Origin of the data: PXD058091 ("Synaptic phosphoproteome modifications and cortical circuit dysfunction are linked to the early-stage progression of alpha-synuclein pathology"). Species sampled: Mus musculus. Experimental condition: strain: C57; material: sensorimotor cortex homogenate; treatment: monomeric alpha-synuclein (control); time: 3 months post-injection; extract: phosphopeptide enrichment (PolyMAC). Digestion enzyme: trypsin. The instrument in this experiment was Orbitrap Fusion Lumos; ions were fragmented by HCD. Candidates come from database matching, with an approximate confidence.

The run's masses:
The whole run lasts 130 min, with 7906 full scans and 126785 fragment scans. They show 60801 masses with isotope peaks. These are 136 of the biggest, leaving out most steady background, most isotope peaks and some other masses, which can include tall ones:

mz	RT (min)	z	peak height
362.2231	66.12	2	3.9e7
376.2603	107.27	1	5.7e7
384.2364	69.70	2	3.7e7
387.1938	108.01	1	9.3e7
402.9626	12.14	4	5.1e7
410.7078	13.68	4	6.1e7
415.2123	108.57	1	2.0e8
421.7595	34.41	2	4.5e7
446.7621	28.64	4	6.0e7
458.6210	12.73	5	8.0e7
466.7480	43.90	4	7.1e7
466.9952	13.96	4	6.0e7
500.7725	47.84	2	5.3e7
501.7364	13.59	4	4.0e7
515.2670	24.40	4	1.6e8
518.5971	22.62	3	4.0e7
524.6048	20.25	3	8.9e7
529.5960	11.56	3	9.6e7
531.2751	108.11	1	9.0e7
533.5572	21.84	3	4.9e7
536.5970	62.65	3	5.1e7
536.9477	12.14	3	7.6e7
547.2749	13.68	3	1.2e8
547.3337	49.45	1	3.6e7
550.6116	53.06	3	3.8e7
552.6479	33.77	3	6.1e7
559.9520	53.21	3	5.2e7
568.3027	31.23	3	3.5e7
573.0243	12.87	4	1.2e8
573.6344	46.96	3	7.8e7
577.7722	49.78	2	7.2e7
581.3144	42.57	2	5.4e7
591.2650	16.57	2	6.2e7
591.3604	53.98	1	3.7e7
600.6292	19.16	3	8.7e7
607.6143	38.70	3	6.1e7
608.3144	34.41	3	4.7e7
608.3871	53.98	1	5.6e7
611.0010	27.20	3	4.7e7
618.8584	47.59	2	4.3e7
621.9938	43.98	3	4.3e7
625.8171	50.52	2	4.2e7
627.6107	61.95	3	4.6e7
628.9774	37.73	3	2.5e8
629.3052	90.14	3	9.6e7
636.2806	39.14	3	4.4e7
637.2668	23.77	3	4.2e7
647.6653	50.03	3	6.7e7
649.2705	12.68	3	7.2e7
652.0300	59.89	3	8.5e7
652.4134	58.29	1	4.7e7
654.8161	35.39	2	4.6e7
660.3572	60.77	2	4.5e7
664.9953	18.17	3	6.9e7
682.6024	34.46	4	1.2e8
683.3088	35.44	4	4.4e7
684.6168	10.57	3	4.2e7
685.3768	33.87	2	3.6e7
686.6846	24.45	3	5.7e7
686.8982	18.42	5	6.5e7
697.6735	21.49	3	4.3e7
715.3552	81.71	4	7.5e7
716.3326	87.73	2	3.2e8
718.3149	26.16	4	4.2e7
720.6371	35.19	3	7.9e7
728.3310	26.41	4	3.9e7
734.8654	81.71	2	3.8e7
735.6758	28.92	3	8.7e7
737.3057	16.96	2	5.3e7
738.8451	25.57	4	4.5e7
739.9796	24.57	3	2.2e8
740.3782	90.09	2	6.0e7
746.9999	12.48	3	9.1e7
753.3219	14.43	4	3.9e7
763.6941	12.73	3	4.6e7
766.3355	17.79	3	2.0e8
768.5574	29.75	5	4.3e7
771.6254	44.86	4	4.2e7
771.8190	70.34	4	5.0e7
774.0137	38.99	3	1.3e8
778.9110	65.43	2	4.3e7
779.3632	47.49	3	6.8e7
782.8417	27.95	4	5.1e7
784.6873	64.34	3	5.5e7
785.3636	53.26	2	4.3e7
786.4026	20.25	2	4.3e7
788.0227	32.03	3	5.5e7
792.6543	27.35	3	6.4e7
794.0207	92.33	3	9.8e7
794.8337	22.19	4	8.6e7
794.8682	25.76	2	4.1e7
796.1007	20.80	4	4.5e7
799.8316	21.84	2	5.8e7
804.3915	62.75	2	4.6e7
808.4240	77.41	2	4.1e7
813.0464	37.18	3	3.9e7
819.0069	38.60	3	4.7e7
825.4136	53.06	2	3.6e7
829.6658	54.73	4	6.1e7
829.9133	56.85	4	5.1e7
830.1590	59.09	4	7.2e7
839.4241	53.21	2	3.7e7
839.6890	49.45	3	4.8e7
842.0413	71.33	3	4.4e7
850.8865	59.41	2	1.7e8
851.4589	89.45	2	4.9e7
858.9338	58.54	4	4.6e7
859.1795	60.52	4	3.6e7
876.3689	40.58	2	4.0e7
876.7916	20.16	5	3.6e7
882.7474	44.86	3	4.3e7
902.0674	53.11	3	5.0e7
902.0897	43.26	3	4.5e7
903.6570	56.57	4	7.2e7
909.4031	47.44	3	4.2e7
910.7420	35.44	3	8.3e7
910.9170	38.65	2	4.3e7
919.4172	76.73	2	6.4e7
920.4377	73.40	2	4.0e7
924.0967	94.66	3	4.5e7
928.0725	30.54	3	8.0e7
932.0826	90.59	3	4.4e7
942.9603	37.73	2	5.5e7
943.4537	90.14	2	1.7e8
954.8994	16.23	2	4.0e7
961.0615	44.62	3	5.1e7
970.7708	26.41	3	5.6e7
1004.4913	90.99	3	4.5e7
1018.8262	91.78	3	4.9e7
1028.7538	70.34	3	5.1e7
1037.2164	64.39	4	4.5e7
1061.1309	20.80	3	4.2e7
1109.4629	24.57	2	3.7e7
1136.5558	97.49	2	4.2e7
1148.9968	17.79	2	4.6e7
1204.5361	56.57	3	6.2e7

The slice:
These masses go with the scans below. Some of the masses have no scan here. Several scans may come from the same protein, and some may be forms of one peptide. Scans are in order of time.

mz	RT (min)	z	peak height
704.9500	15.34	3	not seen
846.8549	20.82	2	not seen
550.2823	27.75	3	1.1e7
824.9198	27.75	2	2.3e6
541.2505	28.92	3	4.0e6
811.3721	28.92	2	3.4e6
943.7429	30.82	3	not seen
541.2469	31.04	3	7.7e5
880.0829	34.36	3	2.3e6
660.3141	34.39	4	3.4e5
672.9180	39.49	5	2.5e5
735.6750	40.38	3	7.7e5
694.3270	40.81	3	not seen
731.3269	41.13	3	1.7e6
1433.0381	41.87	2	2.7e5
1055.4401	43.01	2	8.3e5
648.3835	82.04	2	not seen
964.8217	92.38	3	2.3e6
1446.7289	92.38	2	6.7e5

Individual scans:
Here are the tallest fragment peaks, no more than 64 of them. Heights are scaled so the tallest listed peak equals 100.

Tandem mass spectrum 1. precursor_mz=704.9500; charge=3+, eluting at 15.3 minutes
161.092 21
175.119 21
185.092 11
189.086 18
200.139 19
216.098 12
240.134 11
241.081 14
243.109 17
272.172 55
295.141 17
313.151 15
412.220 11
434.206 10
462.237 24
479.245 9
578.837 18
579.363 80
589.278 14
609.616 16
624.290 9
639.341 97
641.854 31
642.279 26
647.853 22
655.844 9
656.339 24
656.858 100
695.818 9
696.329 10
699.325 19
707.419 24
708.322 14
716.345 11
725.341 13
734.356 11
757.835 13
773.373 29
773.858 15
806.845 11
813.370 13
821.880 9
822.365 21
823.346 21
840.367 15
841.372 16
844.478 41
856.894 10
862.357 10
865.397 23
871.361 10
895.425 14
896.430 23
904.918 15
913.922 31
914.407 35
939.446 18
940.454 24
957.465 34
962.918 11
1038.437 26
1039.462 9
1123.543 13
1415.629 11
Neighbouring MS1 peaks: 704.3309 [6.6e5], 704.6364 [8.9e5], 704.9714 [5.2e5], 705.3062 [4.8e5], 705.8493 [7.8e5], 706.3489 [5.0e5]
Peak annotations:
175.119 → y1 +R
272.172 → y2 +P
656.339 → b7
823.346 → b8 +S(+79.97)
200.139 → a2
Peptide call: VQSVAGNS(+79.97)QC(+57.02)GDC(+57.02)GQPDPR isolated at M+1
Est. probability: 15%
Lower-ranked matches: GHDGGHS(+79.97)HGGDMSNRPVC(+57.02)R, probability 15%; VQS(+79.97)VAGNSQC(+57.02)GDC(+57.02)GQPDPR isolated at M+1, probability 5%
From: Arf-GAP with coiled-coil, ANK repeat and PH domain-containing protein (Acap3, Q6NXL5), if the peptide is right

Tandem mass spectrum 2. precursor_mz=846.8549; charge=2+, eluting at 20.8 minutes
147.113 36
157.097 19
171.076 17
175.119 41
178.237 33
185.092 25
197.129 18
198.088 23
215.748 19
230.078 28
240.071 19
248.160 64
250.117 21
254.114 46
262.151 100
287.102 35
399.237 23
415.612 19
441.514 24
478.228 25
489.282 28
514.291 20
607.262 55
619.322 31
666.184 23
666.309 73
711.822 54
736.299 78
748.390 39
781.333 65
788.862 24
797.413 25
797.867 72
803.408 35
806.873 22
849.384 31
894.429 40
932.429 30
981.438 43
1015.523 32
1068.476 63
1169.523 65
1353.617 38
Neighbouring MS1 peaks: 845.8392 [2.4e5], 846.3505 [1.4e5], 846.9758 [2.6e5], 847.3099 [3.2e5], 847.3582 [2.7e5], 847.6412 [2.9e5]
Peak annotations:
175.119 → y1 +R
262.151 → y2 +S
478.228 → y4 +TD
666.309 → y6 +ST
781.333 → y7 +D
894.429 → y8 +I
981.438 → y9 +S
1068.476 → y10 +S
1169.523 → y11 +T
1353.617 → y13 +PS
711.822 → y14-H3PO4++
797.867 → p-H3PO4++
157.097 → internal PS-CO
185.092 → internal PS
Peptide call: TAS(+79.97)PSTSSIDSTTDSR
Est. probability: 95%
From: Arf-GAP with coiled-coil, ANK repeat and PH domain-containing protein (Acap3, Q6NXL5)

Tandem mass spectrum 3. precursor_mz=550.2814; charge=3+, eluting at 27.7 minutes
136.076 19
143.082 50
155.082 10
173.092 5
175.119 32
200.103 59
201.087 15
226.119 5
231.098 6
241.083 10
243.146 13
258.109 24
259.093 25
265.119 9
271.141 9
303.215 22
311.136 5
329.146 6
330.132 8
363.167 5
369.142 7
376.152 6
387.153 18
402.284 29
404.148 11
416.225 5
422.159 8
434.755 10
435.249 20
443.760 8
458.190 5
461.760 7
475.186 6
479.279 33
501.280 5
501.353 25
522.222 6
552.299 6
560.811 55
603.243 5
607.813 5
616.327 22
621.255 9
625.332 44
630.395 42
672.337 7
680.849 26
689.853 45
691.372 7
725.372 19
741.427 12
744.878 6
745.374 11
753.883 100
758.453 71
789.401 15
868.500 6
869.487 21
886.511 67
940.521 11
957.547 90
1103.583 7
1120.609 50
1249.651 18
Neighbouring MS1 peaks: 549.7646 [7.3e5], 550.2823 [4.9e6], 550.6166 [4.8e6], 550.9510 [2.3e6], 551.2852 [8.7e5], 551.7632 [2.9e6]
Peak annotations:
175.119 → y1 +R
303.215 → y2 +K
402.284 → y3 +V
501.353 → y4 +V
630.395 → y5 +E
758.453 → y6 +Q
886.511 → y7 +Q
443.760 → y7++
957.547 → y8 +A
479.279 → y8++
1120.609 → y9 +Y
560.811 → y9++
1249.651 → y10 +E
625.332 → y10++
689.853 → y11++ +E
725.372 → y12++ +A
753.883 → y13++ +G
789.401 → y14++ +A
143.082 → b2 +AA
200.103 → b3 +G
271.141 → b4 +A
741.427 → y6-NH3
868.500 → y7-H2O
869.487 → y7-NH3
434.755 → y7-H2O++
435.249 → y7-NH3++
940.521 → y8-NH3
1103.583 → y9-NH3
552.299 → y9-NH3++
616.327 → y10-H2O++
680.849 → y11-H2O++
744.878 → y13-H2O++
745.374 → y13-NH3++
243.146 → a4
173.092 → internal AE-CO
201.087 → internal AE
231.098 → internal EE-CO
241.083 → internal EE-H2O
258.109 → internal QE
259.093 → internal EE
329.146 → internal AGAE
330.132 → internal AEE
363.167 → internal YAQ
387.153 → internal GAEE
404.148 → internal EEY-H2O
422.159 → internal EEY
136.076 → immonium Y
Peptide call: AAGAEEYAQQEVVKR
Est. probability: 99%
From: 2',3'-cyclic-nucleotide 3'-phosphodiesterase (Cnp, P16330)

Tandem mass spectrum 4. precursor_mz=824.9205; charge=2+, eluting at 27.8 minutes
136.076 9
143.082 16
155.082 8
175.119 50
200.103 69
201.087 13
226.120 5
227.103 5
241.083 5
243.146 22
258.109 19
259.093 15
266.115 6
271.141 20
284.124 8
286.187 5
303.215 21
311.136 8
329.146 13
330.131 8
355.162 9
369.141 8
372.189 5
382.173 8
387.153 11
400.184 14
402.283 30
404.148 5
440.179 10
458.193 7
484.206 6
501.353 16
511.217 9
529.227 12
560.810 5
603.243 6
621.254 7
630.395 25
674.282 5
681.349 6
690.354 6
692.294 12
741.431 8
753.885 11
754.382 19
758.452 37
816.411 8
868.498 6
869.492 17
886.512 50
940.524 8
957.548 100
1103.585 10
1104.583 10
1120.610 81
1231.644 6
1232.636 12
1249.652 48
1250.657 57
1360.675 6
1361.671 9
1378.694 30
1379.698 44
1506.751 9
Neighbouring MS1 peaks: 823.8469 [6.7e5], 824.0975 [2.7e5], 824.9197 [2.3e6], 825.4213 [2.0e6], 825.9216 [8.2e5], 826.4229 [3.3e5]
The same neutral mass as scan 3, at another charge and at about the same time. The peaks in common include scan 3's y5, y6, y7, y8, y9, y9++, y10 and y13++.
Peak annotations:
175.119 → y1 +R
303.215 → y2 +K
402.283 → y3 +V
501.353 → y4 +V
630.395 → y5 +E
758.452 → y6 +Q
886.512 → y7 +Q
957.548 → y8 +A
1120.610 → y9 +Y
560.810 → y9++
1249.652 → y10 +E
1378.694 → y11 +E
1506.751 → y13 +GA
753.885 → y13++
143.082 → b2 +AA
200.103 → b3 +G
271.141 → b4 +A
400.184 → b5 +E
529.227 → b6 +E
692.294 → b7 +Y
286.187 → y2-NH3
741.431 → y6-NH3
868.498 → y7-H2O
869.492 → y7-NH3
940.524 → y8-NH3
1103.585 → y9-NH3
1231.644 → y10-H2O
1232.636 → y10-NH3
1360.675 → y11-H2O
1361.671 → y11-NH3
382.173 → b5-H2O
511.217 → b6-H2O
674.282 → b7-H2O
243.146 → a4
372.189 → a5
816.411 → p-NH3++
201.087 → internal AE
241.083 → internal EE-H2O
258.109 → internal QE
259.093 → internal EE
329.146 → internal AGAE
330.131 → internal AEE
387.153 → internal GAEE
136.076 → immonium Y
754.382 → y13++ isotope
1104.583 → y9-NH3 isotope
1250.657 → y10 isotope
1379.698 → y11 isotope
Peptide call: AAGAEEYAQQEVVKR
Est. probability: 99%
From: 2',3'-cyclic-nucleotide 3'-phosphodiesterase (Cnp, P16330)

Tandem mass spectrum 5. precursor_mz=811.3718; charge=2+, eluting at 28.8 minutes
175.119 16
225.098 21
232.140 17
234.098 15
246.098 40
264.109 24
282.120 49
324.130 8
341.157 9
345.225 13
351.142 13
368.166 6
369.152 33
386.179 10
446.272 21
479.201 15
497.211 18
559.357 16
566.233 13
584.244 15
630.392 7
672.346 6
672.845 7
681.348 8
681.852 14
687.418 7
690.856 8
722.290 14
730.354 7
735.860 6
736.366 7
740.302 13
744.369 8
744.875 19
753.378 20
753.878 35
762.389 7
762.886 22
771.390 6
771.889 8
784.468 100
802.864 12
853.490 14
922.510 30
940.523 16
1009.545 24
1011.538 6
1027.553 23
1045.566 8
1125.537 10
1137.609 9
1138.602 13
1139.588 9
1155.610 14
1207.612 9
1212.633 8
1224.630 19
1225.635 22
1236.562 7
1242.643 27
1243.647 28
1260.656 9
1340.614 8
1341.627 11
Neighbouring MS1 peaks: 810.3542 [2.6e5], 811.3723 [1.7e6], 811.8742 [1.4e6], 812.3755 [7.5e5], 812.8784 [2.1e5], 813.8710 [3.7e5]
Peak annotations:
175.119 → y1 +R
232.140 → y2 +G
345.225 → y3 +L
446.272 → y4 +T
559.357 → y5 +L
630.392 → y6 +A
687.418 → y7 +G
784.468 → y8 +P
1125.537 → y11 +SSS(+79.97)
1340.614 → y13 +SQ
282.120 → b3 +GSH
369.152 → b4 +S
497.211 → b5 +Q
584.244 → b6 +S
853.490 → y9-H3PO4
940.523 → y10-H3PO4
1027.553 → y11-H3PO4
1155.610 → y12-H3PO4
1236.562 → y12-NH3
1242.643 → y13-H3PO4
264.109 → b3-H2O
351.142 → b4-H2O
479.201 → b5-H2O
566.233 → b6-H2O
740.302 → b8-H3PO4
341.157 → a4
762.389 → p-H3PO4++
802.864 → p-NH3++
225.098 → internal SH
1243.647 → y13-H3PO4 isotope
1341.627 → y13 isotope
Peptide call: GSHSQSSS(+79.97)PGALTLGR
Est. probability: 95%
From: Synapsin-1 (Syn1, O88935)

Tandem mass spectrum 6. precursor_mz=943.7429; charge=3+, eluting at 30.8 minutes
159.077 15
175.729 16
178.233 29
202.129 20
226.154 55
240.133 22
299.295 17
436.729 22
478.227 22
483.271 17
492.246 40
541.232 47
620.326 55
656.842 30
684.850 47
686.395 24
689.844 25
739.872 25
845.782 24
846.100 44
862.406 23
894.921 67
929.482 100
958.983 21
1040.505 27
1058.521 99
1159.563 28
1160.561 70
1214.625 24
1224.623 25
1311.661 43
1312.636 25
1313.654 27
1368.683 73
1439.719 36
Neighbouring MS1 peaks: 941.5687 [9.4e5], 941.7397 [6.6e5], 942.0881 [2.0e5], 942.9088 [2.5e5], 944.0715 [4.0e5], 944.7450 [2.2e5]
Peak annotations:
686.395 → y6
436.729 → y8++ +GE
929.482 → y9 +G
1058.521 → y10 +E
1214.625 → y12 +GV
1311.661 → y13 +P
1368.683 → y14 +G
684.850 → y14++
1439.719 → y15 +A
1040.505 → y10-H2O
240.133 → b3-H2O
483.271 → b5-H3PO4
620.326 → b6-H3PO4
159.077 → internal GT
226.154 → internal KP
Peptide call: GSLS(+79.97)RHPS(+79.97)S(+79.97)QLAGPGVEGGEGTQKPR
Est. probability: 45%
Lower-ranked matches: GS(+79.97)LSRHPS(+79.97)S(+79.97)QLAGPGVEGGEGTQKPR, probability 40%
The site of the modification is ambiguous.
From: Proline-rich transmembrane protein 2 (Prrt2, E9PUL5)

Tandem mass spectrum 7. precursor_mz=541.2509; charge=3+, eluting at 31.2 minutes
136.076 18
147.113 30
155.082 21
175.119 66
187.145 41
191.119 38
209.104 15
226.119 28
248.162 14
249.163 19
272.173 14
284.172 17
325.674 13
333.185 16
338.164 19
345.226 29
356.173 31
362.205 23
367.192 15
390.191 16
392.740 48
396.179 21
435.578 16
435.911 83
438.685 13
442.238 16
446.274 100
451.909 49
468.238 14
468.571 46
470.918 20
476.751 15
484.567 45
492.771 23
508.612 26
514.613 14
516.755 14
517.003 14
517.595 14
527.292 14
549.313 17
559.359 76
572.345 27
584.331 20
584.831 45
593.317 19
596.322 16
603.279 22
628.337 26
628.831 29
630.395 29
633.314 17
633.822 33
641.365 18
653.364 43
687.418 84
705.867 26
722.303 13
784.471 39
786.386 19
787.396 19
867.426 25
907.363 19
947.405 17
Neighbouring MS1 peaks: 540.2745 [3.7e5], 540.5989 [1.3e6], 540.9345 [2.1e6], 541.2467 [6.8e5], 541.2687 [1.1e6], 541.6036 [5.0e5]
Peak annotations:
175.119 → y1 +R
345.226 → y3 +LG
446.274 → y4 +T
559.359 → y5 +L
630.395 → y6 +A
687.418 → y7 +G
784.471 → y8 +P
392.740 → y8++
226.119 → internal PGA
Peptide call: GSHS(+79.97)QSSSPGALTLGR
Est. probability: 30%
Lower-ranked matches: GSHSQSSS(+79.97)PGALTLGR, probability 20%; GSHSQS(+79.97)SSPGALTLGR, probability 20%; GS(+79.97)HSQSSSPGALTLGR, probability 15%
The site of the modification is ambiguous.
From: Synapsin-1 (Syn1, O88935)

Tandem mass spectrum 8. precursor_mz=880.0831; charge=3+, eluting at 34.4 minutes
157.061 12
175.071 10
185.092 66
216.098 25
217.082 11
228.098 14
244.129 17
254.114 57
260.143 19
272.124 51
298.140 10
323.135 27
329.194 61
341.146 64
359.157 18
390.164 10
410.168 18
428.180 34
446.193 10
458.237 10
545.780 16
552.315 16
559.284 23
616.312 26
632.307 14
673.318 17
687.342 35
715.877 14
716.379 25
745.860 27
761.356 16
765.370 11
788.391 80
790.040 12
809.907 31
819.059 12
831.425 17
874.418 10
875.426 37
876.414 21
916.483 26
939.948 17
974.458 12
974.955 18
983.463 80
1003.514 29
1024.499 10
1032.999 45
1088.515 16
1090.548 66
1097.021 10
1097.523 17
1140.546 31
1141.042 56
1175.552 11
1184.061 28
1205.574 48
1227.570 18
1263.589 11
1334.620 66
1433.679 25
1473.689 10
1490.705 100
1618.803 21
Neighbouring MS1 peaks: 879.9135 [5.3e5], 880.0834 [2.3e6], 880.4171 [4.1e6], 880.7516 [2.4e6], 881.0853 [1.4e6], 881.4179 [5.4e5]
Peak annotations:
329.194 → y3 +GPR
458.237 → y4 +E
559.284 → y5 +T
687.342 → y6 +Q
788.391 → y7 +T
916.483 → y8 +K
1003.514 → y9 +S
1090.548 → y10 +S
545.780 → y10++
1205.574 → y11 +D
1334.620 → y12 +E
1490.705 → y14 +GV
745.860 → y14++
1618.803 → y15 +K
809.907 → y15++
875.426 → y16++ +M
939.948 → y17++ +E
983.463 → y18++ +S
1032.999 → y19++ +V
1097.021 → y20++ +Q
1140.546 → y21++ +S
1184.061 → y22++ +S
1227.570 → y23++ +S
185.092 → b2 +(+42.01)-AA
272.124 → b3 +S
359.157 → b4 +S
446.193 → b5 +S
673.318 → b7 +QV
1473.689 → y14-NH3
974.458 → y18-H2O++
974.955 → y18-NH3++
1088.515 → y20-NH3++
1175.552 → y22-NH3++
254.114 → b3-H2O
341.146 → b4-H2O
428.180 → b5-H2O
244.129 → a3
157.061 → internal SS-H2O
175.071 → internal SS
216.098 → internal SQ
217.082 → internal SE
260.143 → internal MK
390.164 → internal SSSQ
1097.523 → y20++ isotope
1141.042 → y21++ isotope
Peptide call: (+42.01)-AASSSQVSEMKGVEDSSKTQTEGPR
Est. probability: 99%
From: Proline-rich transmembrane protein 2 (Prrt2, E9PUL5)

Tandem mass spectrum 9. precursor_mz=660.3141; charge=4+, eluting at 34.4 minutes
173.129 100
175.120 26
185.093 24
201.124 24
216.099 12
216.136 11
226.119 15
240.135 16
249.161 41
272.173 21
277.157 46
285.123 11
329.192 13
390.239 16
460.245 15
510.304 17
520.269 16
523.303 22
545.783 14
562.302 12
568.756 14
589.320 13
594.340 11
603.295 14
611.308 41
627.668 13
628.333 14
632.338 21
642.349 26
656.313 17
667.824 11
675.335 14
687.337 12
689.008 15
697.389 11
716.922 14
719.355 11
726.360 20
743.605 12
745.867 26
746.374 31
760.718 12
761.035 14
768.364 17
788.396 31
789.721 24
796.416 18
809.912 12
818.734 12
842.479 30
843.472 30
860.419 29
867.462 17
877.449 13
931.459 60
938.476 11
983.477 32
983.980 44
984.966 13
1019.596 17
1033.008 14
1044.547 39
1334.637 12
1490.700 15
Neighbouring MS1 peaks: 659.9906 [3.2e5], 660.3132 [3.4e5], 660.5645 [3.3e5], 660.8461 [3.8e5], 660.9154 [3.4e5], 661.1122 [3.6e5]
Same neutral mass as scan 8, at another charge and at about the same time. Shared peaks include that scan's y7, y10++, y12, y14, y14++, y15++, y18++ and y19++.
Peak annotations:
175.120 → y1 +R
272.173 → y2 +P
329.192 → y3 +G
687.337 → y6 +QTE
788.396 → y7 +T
545.783 → y10++ +SSK
603.295 → y11++ +D
1334.637 → y12 +E
667.824 → y12++
1490.700 → y14 +GV
745.867 → y14++
809.912 → y15++ +K
983.477 → y18++ +SEM
1033.008 → y19++ +V
689.008 → y19+++
760.718 → y21+++ +SQ
789.721 → y22+++ +S
818.734 → y23+++ +S
185.093 → b2 +(+42.01)-AA
931.459 → y17-NH3++
746.374 → y14++ isotope
983.980 → y18++ isotope
Peptide call: (+42.01)-AASSSQVSEMKGVEDSSKTQTEGPR
Est. probability: 99%
From: Proline-rich transmembrane protein 2 (Prrt2, E9PUL5)
Looks chimeric with: AAPAAAAAMAPPGPR, charge 2, m/z 660.35; its peaks: b3 240.135, y5 523.303, y6 594.340, y8 796.416, y9 867.462

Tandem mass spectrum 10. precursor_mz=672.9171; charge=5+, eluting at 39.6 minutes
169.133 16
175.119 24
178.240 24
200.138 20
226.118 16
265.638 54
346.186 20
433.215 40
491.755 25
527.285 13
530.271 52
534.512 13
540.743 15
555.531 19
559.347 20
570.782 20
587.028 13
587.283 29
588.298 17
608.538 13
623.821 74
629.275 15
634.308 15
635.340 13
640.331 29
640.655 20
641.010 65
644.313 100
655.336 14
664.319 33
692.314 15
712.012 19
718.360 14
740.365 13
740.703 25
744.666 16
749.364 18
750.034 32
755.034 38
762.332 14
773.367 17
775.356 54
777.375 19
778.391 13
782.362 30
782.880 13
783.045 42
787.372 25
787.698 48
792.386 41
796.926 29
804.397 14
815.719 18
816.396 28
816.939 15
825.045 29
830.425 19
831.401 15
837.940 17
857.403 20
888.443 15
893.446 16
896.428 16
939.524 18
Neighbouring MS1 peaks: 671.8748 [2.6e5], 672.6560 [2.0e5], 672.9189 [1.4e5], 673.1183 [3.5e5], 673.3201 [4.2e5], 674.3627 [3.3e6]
Peak annotations:
175.119 → y1 +R
346.186 → y4 +GGG
433.215 → y5 +S
530.271 → y6 +P
265.638 → y6++
587.283 → y7 +G
644.313 → y8 +G
775.356 → y9 +M
888.443 → y10 +L
226.118 → b3 +GAP
825.045 → b23+++
831.401 → y17-NH3++
Peptide call: GAPPAREPELS(+79.97)HSGSERPEHTGLLMGGPSGGGR
Est. probability: 40%
Lower-ranked matches: GAPPAREPELSHS(+79.97)GSERPEHTGLLMGGPSGGGR, probability 25%; GAPPAREPELSHSGS(+79.97)ERPEHTGLLMGGPSGGGR, probability 15%; GAPPAREPELSHSGSERPEHT(+79.97)GLLMGGPSGGGR, probability 10%
The site of the modification is ambiguous.
From: Basal cell adhesion molecule (Bcam, Q9R069)

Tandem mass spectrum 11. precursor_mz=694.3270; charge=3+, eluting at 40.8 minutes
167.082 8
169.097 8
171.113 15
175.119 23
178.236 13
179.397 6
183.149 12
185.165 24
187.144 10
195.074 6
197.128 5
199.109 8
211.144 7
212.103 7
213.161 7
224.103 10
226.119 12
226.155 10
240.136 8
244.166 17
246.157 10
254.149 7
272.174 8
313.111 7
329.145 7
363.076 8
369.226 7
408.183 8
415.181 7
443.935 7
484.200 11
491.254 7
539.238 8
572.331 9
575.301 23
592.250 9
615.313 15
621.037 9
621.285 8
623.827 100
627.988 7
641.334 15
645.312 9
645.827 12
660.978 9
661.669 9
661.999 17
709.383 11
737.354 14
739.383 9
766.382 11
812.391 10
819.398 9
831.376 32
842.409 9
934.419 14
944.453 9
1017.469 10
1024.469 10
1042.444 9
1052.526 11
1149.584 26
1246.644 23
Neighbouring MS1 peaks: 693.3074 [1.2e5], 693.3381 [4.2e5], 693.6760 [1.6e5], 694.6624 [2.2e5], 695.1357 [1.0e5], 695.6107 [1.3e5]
Peak annotations:
175.119 → y1 +R
572.331 → y4 +HLF
709.383 → y5 +H
1052.526 → y9
1149.584 → y10 +P
575.301 → y10++
1246.644 → y11 +P
623.827 → y11++
199.109 → b2 +TP
415.181 → b4 +TD
615.313 → y11-NH3++
842.409 → y16-H3PO4++
484.200 → b5-H3PO4
737.354 → b8-H3PO4
171.113 → a2
661.669 → p-H3PO4+++
254.149 → internal PGV
661.999 → p-H3PO4+++ isotope
Peptide call: TPTDS(+79.97)PGVPPSANAHHLFR
Est. probability: 95%
From: Ribosomal protein S6 kinase alpha-2 (Rps6ka2, Q9WUT3)

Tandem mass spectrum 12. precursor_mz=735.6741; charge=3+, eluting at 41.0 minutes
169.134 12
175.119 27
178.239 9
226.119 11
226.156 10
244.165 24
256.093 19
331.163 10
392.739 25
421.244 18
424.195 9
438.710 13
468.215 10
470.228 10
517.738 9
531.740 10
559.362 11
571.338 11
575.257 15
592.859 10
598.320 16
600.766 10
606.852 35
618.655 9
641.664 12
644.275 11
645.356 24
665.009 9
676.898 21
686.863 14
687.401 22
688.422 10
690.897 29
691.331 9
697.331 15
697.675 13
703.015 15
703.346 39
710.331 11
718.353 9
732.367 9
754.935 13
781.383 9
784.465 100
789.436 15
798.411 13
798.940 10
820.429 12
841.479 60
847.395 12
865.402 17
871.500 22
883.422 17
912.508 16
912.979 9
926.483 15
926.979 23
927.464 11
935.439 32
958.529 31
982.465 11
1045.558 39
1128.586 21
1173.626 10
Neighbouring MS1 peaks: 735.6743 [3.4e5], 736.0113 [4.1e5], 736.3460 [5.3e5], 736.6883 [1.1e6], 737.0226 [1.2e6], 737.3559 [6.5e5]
Against scan 5, this peptide measures about 583.27 Da heavier. The peaks in common include that scan's y1, y5 and y8.
Peak annotations:
175.119 → y1 +R
559.362 → y5
784.465 → y8 +PGA
392.739 → y8++
871.500 → y9 +S
958.529 → y10 +S
1045.558 → y11 +S
1173.626 → y12 +Q
926.483 → y19++
697.331 → y21+++ +AS(+79.97)
256.093 → b3-H3PO4
710.331 → b8-H3PO4
847.395 → b9-H3PO4
424.195 → b9-H3PO4++
531.740 → b11-H3PO4++
575.257 → b12-H3PO4++
703.015 → p-H3PO4+++
226.119 → internal PGA
926.979 → y19++ isotope
Peptide call: DAS(+79.97)PGRGSHSQSSSPGALTLGR
Est. probability: 90%
From: Synapsin-1 (Syn1, O88935)

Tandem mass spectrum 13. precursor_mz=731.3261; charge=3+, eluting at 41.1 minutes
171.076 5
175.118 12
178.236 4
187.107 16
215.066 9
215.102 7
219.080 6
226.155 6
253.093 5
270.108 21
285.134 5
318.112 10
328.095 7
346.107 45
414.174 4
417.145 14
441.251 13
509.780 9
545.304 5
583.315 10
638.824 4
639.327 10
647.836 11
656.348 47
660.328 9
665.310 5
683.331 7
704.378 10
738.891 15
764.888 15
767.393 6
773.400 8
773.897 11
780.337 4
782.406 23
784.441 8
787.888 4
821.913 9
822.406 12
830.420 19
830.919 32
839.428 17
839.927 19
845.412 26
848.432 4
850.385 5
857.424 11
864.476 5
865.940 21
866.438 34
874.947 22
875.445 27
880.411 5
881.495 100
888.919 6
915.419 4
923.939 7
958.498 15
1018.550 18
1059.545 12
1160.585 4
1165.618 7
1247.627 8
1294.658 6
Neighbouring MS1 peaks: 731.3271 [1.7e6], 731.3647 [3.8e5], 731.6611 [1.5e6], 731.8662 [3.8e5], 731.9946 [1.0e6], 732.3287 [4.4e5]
Peak annotations:
175.118 → y1 +R
656.348 → y5
784.441 → y6 +K
881.495 → y7 +P
441.251 → y7++
1018.550 → y8 +H
509.780 → y8++
1165.618 → y9 +F
583.315 → y9++
1294.658 → y10 +E
647.836 → y10++
704.378 → y11++ +I
923.939 → y15++
215.066 → b2 +(+42.01)-GD
346.107 → b3 +M
417.145 → b4 +A
639.327 → y5-NH3
864.476 → y7-NH3
638.824 → y10-H2O++
738.891 → y12-H3PO4++
782.406 → y13-H3PO4++
839.428 → y14-H3PO4++
874.947 → y15-H3PO4++
915.419 → y15-NH3++
328.095 → b3-H2O
318.112 → a3
226.155 → internal PK
285.134 → internal FH
414.174 → internal EFH
839.927 → y14-H3PO4++ isotope
875.445 → y15-H3PO4++ isotope
Peptide call: (+42.01)-GDMANSS(+79.97)IEFHPKPQQQR
Est. probability: 95%
From: Calcium-transporting ATPase (Atp2b3, Q0VF55)

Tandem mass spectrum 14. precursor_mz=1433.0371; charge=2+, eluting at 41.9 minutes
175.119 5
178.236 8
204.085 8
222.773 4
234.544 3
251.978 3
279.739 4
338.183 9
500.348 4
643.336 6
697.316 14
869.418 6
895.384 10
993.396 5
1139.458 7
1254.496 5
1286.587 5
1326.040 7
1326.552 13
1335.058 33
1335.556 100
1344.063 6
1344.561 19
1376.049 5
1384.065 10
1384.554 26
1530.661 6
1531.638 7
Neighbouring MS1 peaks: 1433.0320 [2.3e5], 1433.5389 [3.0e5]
Peak annotations:
175.119 → y1 +R
338.183 → y2 +Y
697.316 → y5 +TEE
643.336 → b7
869.418 → b9 +PE
1384.554 → b13
895.384 → y7-H3PO4
1139.458 → y9-H3PO4
1286.587 → b13-H3PO4
1530.661 → b15-H3PO4
1384.065 → p-H3PO4++
Peptide call: GLMAGGRPEGQYS(+79.97)EDEDT(+79.97)DTEEYR
Est. probability: 80%
Lower-ranked matches: GLMAGGRPEGQY(+79.97)SEDEDT(+79.97)DTEEYR, probability 5%
The site of the modification is ambiguous.
From: Chaperone Ric-8A (Ric8a, Q3TIR3)

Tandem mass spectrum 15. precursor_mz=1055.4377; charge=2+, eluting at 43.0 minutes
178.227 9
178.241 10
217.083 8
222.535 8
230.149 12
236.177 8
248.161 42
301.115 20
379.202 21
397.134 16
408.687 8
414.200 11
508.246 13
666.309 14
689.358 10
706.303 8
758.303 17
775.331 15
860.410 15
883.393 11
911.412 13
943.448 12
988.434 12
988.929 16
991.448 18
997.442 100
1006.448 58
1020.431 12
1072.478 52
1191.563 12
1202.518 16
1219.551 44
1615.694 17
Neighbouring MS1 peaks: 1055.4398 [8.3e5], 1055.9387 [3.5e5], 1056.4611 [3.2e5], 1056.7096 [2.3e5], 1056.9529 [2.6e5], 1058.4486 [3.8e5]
Peak annotations:
248.161 → y2 +TK
379.202 → y3 +M
508.246 → y4 +E
301.115 → b3 +GDQ
414.200 → b4 +L
943.448 → b8
1072.478 → b9 +E
1219.551 → b10 +F
230.149 → y2-H2O
706.303 → y6-H3PO4
1202.518 → b10-NH3
1191.563 → a10
1006.448 → p-H3PO4++
Peptide call: GDQLMNRQEFSS(+79.97)EEMTK
Est. probability: 75%
Lower-ranked matches: GDQLMNRQEFS(+79.97)SEEMTK, probability 20%
The site of the modification is ambiguous.
From: Vascular cell adhesion protein 1 (Vcam1, P29533)

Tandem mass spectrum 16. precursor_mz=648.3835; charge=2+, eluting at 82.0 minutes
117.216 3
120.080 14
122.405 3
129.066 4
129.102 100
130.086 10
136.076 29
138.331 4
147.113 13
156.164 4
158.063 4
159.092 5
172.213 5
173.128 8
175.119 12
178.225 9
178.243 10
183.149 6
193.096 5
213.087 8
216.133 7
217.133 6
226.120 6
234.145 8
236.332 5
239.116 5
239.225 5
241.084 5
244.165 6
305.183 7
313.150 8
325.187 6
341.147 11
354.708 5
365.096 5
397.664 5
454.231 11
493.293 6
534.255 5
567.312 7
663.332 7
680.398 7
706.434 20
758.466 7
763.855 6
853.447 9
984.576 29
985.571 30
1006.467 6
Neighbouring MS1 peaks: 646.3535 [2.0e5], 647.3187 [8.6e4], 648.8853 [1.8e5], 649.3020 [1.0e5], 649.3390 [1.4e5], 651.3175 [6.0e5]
Peak annotations:
147.113 → y1 +K
244.165 → y2 +P
226.120 → b2 +QP
341.147 → b3 +D
454.231 → b4 +L
567.312 → b5 +L
680.398 → b6 +I
129.102 → y1-H2O
130.086 → y1-NH3
313.150 → a3
Peptide call: QPDLLISLTAPK
Est. probability: 95%
From: NAD(P)H-hydrate epimerase (Naxe, Q8K4Z3)

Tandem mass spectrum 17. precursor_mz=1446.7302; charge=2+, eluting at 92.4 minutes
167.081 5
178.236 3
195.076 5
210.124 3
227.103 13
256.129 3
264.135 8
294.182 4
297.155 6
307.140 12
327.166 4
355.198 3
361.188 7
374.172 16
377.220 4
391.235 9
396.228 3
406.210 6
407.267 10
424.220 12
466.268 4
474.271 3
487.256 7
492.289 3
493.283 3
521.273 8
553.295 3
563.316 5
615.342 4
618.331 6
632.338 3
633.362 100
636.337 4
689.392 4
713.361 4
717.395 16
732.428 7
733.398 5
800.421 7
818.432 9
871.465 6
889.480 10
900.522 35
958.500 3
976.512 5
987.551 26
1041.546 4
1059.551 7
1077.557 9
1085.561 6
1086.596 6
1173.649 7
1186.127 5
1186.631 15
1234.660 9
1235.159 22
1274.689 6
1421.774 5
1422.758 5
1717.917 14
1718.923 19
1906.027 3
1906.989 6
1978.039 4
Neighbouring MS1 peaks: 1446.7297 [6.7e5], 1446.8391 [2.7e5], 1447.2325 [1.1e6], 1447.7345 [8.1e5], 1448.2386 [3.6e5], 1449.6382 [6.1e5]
Peak annotations:
407.267 → y3 +FLK
633.362 → y5 +PE
732.428 → y6 +V
900.522 → y8 +PA
987.551 → y9 +S
1173.649 → y11 +SV
1274.689 → y12 +T
1421.774 → y13 +F
1717.917 → y16 +PAQ
1906.027 → y18 +ST
1186.127 → y23++
1234.660 → y24++ +P
615.342 → y5-H2O
327.166 → b4-H3PO4
424.220 → b5-H3PO4
521.273 → b6-H3PO4
618.331 → b7-H3PO4
717.395 → b8-H3PO4
818.432 → b9-H3PO4
889.480 → b10-H3PO4
976.512 → b11-H3PO4
1077.557 → b12-H3PO4
227.103 → internal PE
256.129 → internal SPA
294.182 → internal PPV
297.155 → internal PAQ
355.198 → internal VSPA
374.172 → internal PEF
391.235 → internal PPPV
466.268 → internal PPVTA
487.256 → internal PEFL
553.295 → internal PPVTAS
563.316 → internal PPPVTA
1235.159 → y24++ isotope
1718.923 → y16 isotope
Peptide call: VSAS(+79.97)PPPVTASTPAQFTSVSPAVPEFLK
Est. probability: 90%
Lower-ranked matches: VS(+79.97)ASPPPVTASTPAQFTSVSPAVPEFLK, probability 10%
The site of the modification is ambiguous.
From: Myocardin-related transcription factor B (Mrtfb, P59759)

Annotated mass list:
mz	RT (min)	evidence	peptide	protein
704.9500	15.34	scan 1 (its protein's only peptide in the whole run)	VQSVAGNS(+79.97)QC(+57.02)GDC(+57.02)GQPDPR isolated at M+1 (only a guess)	Acap3, if the peptide is right (rests on one peptide)
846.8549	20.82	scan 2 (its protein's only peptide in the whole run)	TAS(+79.97)PSTSSIDSTTDSR	Acap3 (rests on one peptide)
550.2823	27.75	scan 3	AAGAEEYAQQEVVKR	Cnp
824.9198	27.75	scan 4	AAGAEEYAQQEVVKR	Cnp
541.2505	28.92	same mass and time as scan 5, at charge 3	GSHSQSSS(+79.97)PGALTLGR	Syn1
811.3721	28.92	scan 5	GSHSQSSS(+79.97)PGALTLGR	Syn1
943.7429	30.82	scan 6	GSLS(+79.97)RHPS(+79.97)S(+79.97)QLAGPGVEGGEGTQKPR (site uncertain)	Prrt2
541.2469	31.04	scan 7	GSHS(+79.97)QSSSPGALTLGR (site uncertain)	Syn1
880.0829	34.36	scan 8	(+42.01)-AASSSQVSEMKGVEDSSKTQTEGPR	Prrt2
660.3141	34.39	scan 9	(+42.01)-AASSSQVSEMKGVEDSSKTQTEGPR	Prrt2
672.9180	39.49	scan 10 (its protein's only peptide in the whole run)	GAPPAREPELS(+79.97)HSGSERPEHTGLLMGGPSGGGR (site uncertain)	Bcam (rests on one peptide)
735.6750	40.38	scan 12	DAS(+79.97)PGRGSHSQSSSPGALTLGR	Syn1
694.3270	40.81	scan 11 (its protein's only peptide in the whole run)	TPTDS(+79.97)PGVPPSANAHHLFR	Rps6ka2 (rests on one peptide)
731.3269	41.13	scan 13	(+42.01)-GDMANSS(+79.97)IEFHPKPQQQR	Atp2b3
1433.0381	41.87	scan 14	GLMAGGRPEGQYS(+79.97)EDEDT(+79.97)DTEEYR (site uncertain)	Ric8a
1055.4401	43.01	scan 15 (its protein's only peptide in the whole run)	GDQLMNRQEFSS(+79.97)EEMTK (site uncertain)	Vcam1 (rests on one peptide)
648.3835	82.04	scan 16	QPDLLISLTAPK	Naxe
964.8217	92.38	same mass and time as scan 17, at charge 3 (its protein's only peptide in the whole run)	VSAS(+79.97)PPPVTASTPAQFTSVSPAVPEFLK (site uncertain)	Mrtfb (rests on one peptide)
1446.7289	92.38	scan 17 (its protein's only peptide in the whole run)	VSAS(+79.97)PPPVTASTPAQFTSVSPAVPEFLK (site uncertain)	Mrtfb (rests on one peptide)

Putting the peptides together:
- Scans 5, 7 and 12: 2 peptides of Synapsin-1 (Syn1, O88935). These scans cover residues 425-446 of its 706 residues.
- Scans 6, 8 and 9: 2 peptides of Proline-rich transmembrane protein 2 (Prrt2, E9PUL5). These scans cover residues 2-26 and 247-272 of its 346 residues.